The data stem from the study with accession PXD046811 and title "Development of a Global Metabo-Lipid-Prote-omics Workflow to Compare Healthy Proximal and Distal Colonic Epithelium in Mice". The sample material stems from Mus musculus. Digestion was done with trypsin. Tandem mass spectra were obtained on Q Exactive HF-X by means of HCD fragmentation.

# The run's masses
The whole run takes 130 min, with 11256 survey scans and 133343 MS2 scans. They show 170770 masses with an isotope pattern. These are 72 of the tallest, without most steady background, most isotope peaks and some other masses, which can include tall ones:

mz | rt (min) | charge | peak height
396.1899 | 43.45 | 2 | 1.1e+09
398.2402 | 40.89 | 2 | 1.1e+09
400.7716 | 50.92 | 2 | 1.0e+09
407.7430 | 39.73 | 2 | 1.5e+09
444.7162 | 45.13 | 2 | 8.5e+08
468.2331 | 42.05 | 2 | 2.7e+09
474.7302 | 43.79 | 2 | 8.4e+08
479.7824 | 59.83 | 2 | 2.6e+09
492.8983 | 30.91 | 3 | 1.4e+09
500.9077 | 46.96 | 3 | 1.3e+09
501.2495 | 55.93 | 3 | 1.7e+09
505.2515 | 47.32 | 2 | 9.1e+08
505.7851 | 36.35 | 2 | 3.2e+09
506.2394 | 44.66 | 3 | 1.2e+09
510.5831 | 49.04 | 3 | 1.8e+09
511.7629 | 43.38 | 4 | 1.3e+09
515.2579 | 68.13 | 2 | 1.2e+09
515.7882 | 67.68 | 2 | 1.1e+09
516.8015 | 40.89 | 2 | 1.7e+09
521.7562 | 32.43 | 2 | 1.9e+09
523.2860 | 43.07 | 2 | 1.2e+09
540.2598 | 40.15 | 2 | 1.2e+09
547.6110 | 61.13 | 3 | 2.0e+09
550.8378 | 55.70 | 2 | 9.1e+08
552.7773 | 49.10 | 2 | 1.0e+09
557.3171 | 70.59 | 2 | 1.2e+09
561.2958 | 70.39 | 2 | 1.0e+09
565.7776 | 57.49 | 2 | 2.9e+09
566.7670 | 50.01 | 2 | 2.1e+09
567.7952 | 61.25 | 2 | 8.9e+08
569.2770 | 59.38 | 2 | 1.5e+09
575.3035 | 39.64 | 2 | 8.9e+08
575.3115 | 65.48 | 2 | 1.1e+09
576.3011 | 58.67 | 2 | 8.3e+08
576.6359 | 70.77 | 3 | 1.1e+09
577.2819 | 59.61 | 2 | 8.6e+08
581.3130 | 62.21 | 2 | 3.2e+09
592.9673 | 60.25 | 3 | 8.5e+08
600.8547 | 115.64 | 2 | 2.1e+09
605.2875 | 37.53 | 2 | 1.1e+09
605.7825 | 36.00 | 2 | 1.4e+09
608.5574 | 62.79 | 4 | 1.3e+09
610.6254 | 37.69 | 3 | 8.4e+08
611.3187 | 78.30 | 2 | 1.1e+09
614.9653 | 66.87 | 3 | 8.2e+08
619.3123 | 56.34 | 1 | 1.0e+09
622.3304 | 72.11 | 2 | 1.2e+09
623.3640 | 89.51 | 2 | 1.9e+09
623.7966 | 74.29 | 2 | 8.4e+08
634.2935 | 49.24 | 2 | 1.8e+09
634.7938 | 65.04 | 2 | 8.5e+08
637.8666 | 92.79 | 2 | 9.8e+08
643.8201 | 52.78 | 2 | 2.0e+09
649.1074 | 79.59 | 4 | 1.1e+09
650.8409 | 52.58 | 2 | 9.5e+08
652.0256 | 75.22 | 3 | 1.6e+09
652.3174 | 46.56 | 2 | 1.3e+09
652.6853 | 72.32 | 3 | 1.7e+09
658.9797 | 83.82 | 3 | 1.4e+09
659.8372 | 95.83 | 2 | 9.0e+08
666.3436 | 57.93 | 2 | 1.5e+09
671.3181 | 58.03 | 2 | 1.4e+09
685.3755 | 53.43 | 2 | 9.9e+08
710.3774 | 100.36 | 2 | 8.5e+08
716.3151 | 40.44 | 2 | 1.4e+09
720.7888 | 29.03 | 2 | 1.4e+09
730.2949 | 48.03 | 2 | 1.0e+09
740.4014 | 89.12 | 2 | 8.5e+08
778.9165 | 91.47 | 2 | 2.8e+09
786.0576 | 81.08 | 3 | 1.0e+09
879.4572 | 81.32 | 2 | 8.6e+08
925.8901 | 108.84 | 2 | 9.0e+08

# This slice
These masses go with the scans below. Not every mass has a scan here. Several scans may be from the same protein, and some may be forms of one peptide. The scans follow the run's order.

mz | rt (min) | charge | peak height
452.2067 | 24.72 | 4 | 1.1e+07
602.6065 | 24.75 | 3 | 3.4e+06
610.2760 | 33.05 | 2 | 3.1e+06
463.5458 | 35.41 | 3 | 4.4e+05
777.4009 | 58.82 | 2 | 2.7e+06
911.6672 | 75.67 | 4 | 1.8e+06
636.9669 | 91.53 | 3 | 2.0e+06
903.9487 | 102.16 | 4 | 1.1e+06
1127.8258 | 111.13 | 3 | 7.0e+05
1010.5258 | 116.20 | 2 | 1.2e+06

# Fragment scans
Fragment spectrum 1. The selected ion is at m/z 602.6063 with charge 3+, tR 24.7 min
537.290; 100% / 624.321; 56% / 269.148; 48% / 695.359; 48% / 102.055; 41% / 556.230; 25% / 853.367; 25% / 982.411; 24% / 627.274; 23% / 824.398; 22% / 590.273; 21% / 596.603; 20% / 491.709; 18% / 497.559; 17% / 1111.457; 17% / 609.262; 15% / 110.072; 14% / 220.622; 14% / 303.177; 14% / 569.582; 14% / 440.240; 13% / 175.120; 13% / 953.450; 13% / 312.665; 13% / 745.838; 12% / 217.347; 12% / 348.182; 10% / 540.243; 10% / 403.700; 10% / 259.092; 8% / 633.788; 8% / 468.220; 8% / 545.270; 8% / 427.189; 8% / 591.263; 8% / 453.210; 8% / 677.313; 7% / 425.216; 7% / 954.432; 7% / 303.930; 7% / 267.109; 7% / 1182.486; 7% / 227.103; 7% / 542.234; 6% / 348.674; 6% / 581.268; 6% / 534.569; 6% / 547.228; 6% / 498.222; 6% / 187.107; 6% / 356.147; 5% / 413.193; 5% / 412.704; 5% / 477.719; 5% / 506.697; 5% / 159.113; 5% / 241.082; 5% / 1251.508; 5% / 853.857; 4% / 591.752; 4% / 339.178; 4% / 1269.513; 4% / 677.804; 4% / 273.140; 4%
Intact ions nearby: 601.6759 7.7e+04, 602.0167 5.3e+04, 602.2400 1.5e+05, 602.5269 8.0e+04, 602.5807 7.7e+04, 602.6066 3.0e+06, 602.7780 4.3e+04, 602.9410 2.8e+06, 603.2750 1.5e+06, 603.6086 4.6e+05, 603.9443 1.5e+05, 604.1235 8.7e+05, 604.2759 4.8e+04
First choice: VSEHSSPEEEASPHQR (firm, 99%)
Protein: Protein phosphatase 1 regulatory subunit 1B (Ppp1r1b, Q60829)
What each peak is:
ion	m/z
E immonium	102.055
H immonium	110.072
a2	159.113
y1	175.120
b2	187.107
y3²⁺	220.622
internal PE	227.103
internal EE-H2O	241.082
internal EE	259.092
internal EH	267.109
y4²⁺	269.148
y2	303.177
y5²⁺	312.665
y6-H2O²⁺	339.178
y6²⁺	348.182
internal PEE	356.147
y7-H2O²⁺	403.700
y7²⁺	412.704
a4	425.216
b8²⁺	427.189
y3	440.240
b4	453.210
y8-H2O²⁺	468.220
b9²⁺	491.709
y13³⁺	497.559
y4	537.290
b5	540.243
b10-H2O²⁺	547.228
b10²⁺	556.230
y15³⁺	569.582
y10-H2O²⁺	581.268
y10²⁺	590.273
b11²⁺	591.752
precursor-H2O³⁺	596.603
b6-H2O	609.262
y5	624.321
b6	627.274
y11²⁺	633.788
y12²⁺	677.313
y6	695.359
y13²⁺	745.838
y7	824.398
b8	853.367
y8	953.450
b9	982.411
b10	1111.457
b11	1182.486
b12-H2O	1251.508
b12	1269.513

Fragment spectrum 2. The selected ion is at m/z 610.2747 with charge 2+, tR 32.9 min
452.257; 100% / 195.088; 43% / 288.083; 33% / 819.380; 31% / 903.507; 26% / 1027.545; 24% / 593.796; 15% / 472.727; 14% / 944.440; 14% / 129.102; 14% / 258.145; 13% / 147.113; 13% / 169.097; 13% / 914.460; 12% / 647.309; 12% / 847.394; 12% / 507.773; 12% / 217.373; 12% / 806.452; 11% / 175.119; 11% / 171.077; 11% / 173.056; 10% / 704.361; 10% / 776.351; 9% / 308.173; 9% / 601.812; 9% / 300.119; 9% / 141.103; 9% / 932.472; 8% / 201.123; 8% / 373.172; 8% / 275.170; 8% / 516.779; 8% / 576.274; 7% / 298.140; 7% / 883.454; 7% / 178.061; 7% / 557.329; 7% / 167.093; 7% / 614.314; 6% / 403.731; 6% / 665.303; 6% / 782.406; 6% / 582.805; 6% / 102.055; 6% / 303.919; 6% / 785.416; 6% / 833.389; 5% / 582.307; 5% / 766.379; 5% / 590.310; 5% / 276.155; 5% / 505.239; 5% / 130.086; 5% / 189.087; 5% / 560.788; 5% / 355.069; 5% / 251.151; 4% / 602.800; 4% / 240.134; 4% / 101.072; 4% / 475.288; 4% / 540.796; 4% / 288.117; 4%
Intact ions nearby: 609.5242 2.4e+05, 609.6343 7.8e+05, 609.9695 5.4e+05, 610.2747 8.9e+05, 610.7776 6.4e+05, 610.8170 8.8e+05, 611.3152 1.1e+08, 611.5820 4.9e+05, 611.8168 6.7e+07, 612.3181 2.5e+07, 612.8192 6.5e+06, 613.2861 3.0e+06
First choice: N[+0.9840]GDIDNDTVQK (firm, 98%)
Protein: ATP-dependent 6-phosphofructokinase, platelet type (Pfkp, Q9WUA3)
What each peak is:
ion	m/z
Q immonium	101.072
y1-H2O	129.102
y1-NH3	130.086
y1	147.113
b2	173.056
y2-NH3	258.145
y2	275.170
b3	288.083
y4	475.288
y5	590.310
y6	704.361
y7	819.380
y8-H2O	914.460
y8	932.472

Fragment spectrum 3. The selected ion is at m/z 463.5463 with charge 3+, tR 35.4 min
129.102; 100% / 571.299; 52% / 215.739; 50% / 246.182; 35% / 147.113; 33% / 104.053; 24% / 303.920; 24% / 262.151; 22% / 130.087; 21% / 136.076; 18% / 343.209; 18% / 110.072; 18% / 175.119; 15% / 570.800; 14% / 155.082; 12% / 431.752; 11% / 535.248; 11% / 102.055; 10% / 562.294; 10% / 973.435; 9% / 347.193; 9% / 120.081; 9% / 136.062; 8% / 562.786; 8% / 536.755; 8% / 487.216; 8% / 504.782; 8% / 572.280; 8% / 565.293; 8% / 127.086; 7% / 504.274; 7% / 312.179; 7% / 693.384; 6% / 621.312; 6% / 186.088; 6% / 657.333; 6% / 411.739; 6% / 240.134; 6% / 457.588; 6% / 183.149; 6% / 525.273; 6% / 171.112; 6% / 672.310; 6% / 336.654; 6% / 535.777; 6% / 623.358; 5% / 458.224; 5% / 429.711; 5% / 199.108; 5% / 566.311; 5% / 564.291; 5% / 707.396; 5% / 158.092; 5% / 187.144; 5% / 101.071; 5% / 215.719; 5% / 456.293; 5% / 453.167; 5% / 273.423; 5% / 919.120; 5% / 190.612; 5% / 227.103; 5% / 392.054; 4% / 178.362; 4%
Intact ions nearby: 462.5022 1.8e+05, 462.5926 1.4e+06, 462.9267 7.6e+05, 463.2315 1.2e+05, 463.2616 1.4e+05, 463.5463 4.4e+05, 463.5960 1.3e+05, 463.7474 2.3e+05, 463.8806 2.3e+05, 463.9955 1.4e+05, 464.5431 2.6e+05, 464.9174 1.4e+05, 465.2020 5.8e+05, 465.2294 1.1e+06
First choice: MNAVDSVHSADSR (firm, 99%)
Protein: Protein Shroom3 (Shroom3, Q9QXN0)
What each peak is:
ion	m/z
M immonium	104.053
H immonium	110.072
y1-NH3	158.092
y1	175.119
y2	262.151
y6²⁺	336.654
y8²⁺	429.711
y9²⁺	487.216
y5	535.248
y10²⁺	536.755
y11²⁺	572.280
y6	672.310
y9	973.435

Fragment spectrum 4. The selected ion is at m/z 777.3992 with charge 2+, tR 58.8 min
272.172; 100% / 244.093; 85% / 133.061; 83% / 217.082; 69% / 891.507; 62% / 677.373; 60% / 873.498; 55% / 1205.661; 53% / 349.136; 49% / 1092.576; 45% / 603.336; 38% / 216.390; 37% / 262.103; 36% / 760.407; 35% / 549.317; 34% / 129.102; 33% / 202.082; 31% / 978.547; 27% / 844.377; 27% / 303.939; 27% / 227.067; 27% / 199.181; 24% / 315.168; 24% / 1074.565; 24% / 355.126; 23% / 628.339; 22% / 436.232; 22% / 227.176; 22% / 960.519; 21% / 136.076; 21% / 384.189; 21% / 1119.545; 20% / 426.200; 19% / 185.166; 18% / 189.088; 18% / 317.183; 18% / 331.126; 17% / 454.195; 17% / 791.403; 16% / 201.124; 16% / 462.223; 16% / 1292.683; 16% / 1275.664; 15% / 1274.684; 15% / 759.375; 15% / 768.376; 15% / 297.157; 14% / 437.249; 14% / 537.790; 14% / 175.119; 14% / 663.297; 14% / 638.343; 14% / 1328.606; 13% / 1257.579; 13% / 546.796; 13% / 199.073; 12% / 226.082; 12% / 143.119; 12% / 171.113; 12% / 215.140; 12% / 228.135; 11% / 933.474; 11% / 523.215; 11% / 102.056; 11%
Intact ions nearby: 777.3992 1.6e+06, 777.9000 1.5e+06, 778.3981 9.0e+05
First choice: AVQHLQTISNLSEN (firm, 99%)
Protein: Protein phosphatase 1 regulatory subunit 1B (Ppp1r1b, Q60829)
What each peak is:
ion	m/z
E immonium	102.056
y1	133.061
a2	143.119
b2	171.113
internal SE-CO	189.088
internal SE-H2O	199.073
internal IS	201.124
internal SN	202.082
internal TI	215.140
internal SE	217.082
internal VQ	228.135
y2-H2O	244.093
y2	262.103
internal ISN-H2O	297.157
internal ISN	315.168
y3-H2O	331.126
y3	349.136
b4	436.232
b8-H2O²⁺	437.249
y4	462.223
b10-H2O²⁺	537.790
b10²⁺	546.796
b5	549.317
b11²⁺	603.336
b12-NH3²⁺	638.343
y6	663.297
b6	677.373
b7-H2O	760.407
b8-H2O	873.498
b8	891.507
b9-H2O	960.519
b9	978.547
b10-H2O	1074.565
b10	1092.576
b11	1205.661
b12-H2O	1274.684
b12-NH3	1275.664
b12	1292.683

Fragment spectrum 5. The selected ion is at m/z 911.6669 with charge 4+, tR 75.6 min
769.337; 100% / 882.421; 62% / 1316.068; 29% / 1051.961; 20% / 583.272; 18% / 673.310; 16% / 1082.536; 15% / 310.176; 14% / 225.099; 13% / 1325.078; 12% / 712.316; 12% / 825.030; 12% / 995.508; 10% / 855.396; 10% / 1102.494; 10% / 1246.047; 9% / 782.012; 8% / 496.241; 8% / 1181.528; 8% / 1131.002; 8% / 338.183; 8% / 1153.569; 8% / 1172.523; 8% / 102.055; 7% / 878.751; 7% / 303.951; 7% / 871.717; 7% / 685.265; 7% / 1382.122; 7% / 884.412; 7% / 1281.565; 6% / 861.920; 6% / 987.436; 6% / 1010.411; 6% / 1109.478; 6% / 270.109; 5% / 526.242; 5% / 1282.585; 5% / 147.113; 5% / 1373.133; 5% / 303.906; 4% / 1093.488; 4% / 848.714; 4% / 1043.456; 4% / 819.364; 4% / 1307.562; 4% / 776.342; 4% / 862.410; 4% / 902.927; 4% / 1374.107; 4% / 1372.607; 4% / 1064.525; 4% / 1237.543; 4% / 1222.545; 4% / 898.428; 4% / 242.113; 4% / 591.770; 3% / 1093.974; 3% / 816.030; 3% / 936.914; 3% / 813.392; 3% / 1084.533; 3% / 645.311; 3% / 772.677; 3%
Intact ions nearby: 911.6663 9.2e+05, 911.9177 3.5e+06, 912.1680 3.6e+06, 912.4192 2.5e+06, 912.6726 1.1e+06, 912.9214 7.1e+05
First choice: SHLGMFPQNSTSEANRDTETGTEASILGESGEYK (firm, 99%)
Protein: Peptidyl-tRNA hydrolase 2, mitochondrial (Ptrh2, Q8R2Y8)
What each peak is:
ion	m/z
E immonium	102.055
y1	147.113
b2	225.099
y2	310.176
b3	338.183
y4	496.241
b5	526.242
y5	583.272
b11-H2O²⁺	591.770
b6	673.310
y6	712.316
y7	769.337
y8	882.421
b8	898.428
b17²⁺	936.914
b18²⁺	987.436
y9	995.508
b19-NH3²⁺	1043.456
b19²⁺	1051.961
y10-H2O	1064.525
y10	1082.536
b20-H2O²⁺	1093.488
b20-NH3²⁺	1093.974
b20²⁺	1102.494
b21²⁺	1131.002
y11	1153.569
b22-H2O²⁺	1172.523
b22²⁺	1181.528
y23²⁺	1222.545
b23-NH3²⁺	1237.543
b23²⁺	1246.047
b24²⁺	1281.565
b25-H2O²⁺	1316.068
b25²⁺	1325.078
b26-H2O²⁺	1372.607

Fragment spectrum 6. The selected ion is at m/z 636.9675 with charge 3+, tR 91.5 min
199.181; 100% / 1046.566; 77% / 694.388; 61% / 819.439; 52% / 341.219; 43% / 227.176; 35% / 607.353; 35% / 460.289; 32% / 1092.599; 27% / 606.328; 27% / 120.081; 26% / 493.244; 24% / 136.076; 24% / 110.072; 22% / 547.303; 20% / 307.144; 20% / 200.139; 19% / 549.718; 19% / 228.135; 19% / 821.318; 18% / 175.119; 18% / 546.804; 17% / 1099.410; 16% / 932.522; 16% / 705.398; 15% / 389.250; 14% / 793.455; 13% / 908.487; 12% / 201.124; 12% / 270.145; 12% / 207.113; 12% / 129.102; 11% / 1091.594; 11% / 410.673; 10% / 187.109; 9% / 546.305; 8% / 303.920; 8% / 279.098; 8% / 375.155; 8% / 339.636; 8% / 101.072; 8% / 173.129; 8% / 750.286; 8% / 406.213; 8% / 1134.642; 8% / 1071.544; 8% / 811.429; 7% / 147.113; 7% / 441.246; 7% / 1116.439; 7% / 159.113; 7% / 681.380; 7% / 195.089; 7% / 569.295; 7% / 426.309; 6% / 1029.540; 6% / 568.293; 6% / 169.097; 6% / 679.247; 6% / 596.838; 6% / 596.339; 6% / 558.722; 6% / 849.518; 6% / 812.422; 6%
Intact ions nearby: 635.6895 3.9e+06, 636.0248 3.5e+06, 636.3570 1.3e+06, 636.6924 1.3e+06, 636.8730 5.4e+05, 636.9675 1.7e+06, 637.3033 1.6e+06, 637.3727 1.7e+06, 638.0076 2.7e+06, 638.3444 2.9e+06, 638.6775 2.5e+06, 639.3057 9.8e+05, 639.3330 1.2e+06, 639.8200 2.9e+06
First choice: QDWEHAAYDVSFATIR (firm, 99%)
Protein: Signal transducer and activator of transcription 1 (Stat1, P42225)
What each peak is:
ion	m/z
a1	101.072
H immonium	110.072
F immonium	120.081
Y immonium	136.076
y1	175.119
b5-H2O²⁺	339.636
b6-H2O²⁺	375.155
y3	389.250
b7-H2O²⁺	410.673
y4	460.289
b9-H2O²⁺	549.718
b9²⁺	558.722
y5	607.353
b5-NH3	679.247
y6	694.388
b6-NH3	750.286
y7	793.455
b7-NH3	821.318
y8	908.487
y9	1071.544
b9-NH3	1099.410
b9	1116.439

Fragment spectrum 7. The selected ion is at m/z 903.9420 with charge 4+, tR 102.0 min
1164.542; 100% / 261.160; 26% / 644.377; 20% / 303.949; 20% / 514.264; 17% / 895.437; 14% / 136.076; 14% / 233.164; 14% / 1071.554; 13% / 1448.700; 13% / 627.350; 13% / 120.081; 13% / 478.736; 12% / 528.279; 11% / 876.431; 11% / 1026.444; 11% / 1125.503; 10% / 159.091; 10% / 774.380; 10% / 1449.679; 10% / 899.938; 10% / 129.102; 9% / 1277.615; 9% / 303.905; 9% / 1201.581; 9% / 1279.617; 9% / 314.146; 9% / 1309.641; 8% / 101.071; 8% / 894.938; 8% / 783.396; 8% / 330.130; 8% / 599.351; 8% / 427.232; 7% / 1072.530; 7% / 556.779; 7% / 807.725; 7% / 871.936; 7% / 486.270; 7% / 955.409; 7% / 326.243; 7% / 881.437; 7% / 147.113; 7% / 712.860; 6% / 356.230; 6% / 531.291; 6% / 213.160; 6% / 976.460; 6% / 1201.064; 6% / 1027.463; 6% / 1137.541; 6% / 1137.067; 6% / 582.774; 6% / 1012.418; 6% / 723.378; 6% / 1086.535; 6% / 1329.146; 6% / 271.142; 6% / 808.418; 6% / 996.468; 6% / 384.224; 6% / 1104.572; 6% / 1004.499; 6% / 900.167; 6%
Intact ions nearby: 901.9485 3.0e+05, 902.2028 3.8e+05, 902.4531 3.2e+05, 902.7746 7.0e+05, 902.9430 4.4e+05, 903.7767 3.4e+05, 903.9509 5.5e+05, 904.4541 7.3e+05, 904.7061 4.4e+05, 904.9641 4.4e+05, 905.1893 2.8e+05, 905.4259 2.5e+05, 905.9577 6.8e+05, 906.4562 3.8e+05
First choice: unidentified

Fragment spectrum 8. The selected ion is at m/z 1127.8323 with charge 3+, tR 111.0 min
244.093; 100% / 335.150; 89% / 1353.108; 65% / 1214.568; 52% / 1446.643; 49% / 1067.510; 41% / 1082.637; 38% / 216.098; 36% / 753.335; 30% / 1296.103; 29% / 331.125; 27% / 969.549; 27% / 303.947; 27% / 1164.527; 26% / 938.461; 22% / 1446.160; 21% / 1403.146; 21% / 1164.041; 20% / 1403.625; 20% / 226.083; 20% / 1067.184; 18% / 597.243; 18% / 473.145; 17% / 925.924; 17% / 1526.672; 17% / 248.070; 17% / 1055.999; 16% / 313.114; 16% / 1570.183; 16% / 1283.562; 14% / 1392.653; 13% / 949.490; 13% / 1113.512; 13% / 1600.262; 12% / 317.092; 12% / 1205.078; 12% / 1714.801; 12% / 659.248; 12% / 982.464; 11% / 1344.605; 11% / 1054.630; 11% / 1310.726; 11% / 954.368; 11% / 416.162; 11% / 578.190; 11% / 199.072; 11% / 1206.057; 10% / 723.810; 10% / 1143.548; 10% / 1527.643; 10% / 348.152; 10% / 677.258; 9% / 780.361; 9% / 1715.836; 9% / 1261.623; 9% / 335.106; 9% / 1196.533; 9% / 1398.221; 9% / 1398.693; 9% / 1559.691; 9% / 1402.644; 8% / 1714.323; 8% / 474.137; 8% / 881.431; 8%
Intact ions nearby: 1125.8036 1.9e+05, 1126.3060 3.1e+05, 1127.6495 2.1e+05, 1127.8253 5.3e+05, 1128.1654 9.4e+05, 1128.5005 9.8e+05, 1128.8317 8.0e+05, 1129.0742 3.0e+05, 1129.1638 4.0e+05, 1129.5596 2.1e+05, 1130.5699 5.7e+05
First choice: NESC[+57.0215]SVNYTTDFIYQLYSEEGKGVFDC[+57.0215]R (firm, 99%)
Protein: ATP-dependent 6-phosphofructokinase, platelet type (Pfkp, Q9WUA3)
What each peak is:
ion	m/z
a2	216.098
b2-H2O	226.083
b2	244.093
internal SC[+57.0215]	248.070
b3-H2O	313.114
b3	331.125
y2	335.150
b4-H2O	473.145
b4-NH3	474.137
b5	578.190
y4	597.243
b6-H2O	659.248
b6	677.258
y12²⁺	723.810
y6	753.335
y13²⁺	780.361
y7	881.431
y15²⁺	925.924
y8	938.461
b8	954.368
y16²⁺	982.464
y17²⁺	1055.999
y9	1067.510
y18²⁺	1113.512
y19²⁺	1164.041
y10	1196.533
y20-NH3²⁺	1206.057
y20²⁺	1214.568
y11	1283.562
y21²⁺	1296.103
y22-NH3²⁺	1344.605
y22²⁺	1353.108
y23²⁺	1402.644
y23²⁺ iso1	1403.146
y24²⁺	1446.160
y12	1446.643
y13	1559.691

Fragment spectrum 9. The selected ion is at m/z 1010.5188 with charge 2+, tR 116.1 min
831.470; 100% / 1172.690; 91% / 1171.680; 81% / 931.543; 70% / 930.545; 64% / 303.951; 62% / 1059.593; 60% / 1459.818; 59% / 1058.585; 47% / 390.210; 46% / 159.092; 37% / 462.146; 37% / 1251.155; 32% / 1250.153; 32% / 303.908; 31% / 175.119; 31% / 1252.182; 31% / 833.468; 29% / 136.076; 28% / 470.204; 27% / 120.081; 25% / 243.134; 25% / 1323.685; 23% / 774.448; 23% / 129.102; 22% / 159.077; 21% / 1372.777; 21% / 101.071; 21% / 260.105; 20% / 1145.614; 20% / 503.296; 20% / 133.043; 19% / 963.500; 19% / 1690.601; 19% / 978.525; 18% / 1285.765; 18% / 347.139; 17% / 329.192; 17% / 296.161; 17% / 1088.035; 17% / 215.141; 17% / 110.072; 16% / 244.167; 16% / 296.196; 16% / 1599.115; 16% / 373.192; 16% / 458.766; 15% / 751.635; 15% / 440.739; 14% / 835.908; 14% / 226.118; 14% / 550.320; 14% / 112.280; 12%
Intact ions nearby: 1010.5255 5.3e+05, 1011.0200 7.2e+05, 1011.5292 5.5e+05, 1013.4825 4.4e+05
First choice: WDC[+57.0215]VSSILQ[+0.9840]VGGTIIGSAR (speculative, 35%)
Protein: ATP-dependent 6-phosphofructokinase, platelet type (Pfkp, Q9WUA3), if the peptide is right
What each peak is:
ion	m/z
C(cam) immonium	133.043
W immonium	159.092
y1	175.119
internal C[+57.0215]VS	347.139
y4	390.210
b3	462.146
y5	503.296
y8	774.448
y9	831.470
y10	930.545
y10 iso1	931.543
y11	1059.593
y13	1285.765
y14	1372.777
y15	1459.818

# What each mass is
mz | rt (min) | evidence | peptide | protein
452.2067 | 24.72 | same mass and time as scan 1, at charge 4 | VSEHSSPEEEASPHQR | Ppp1r1b
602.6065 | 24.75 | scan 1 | VSEHSSPEEEASPHQR | Ppp1r1b
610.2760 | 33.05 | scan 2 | N[+0.9840]GDIDNDTVQK | Pfkp
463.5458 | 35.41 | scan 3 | MNAVDSVHSADSR | Shroom3
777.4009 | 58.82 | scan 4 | AVQHLQTISNLSEN | Ppp1r1b
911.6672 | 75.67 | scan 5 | SHLGMFPQNSTSEANRDTETGTEASILGESGEYK | Ptrh2
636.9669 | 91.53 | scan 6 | QDWEHAAYDVSFATIR | Stat1
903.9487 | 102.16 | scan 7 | unknown | -
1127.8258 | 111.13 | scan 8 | NESC[+57.0215]SVNYTTDFIYQLYSEEGKGVFDC[+57.0215]R | Pfkp
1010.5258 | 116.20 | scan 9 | WDC[+57.0215]VSSILQ[+0.9840]VGGTIIGSAR (only a guess) | Pfkp, if the peptide is right

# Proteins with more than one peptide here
- Scans 1 and 4: 2 peptides of Protein phosphatase 1 regulatory subunit 1B (Ppp1r1b, Q60829). These scans cover residues 41-56 and 81-94 of its 194 residues.
- Scans 2 and 8: 2 peptides of ATP-dependent 6-phosphofructokinase, platelet type (Pfkp, Q9WUA3). These scans cover residues 150-160 and 637-664 of its 784 residues. Scan 9 may belong here too.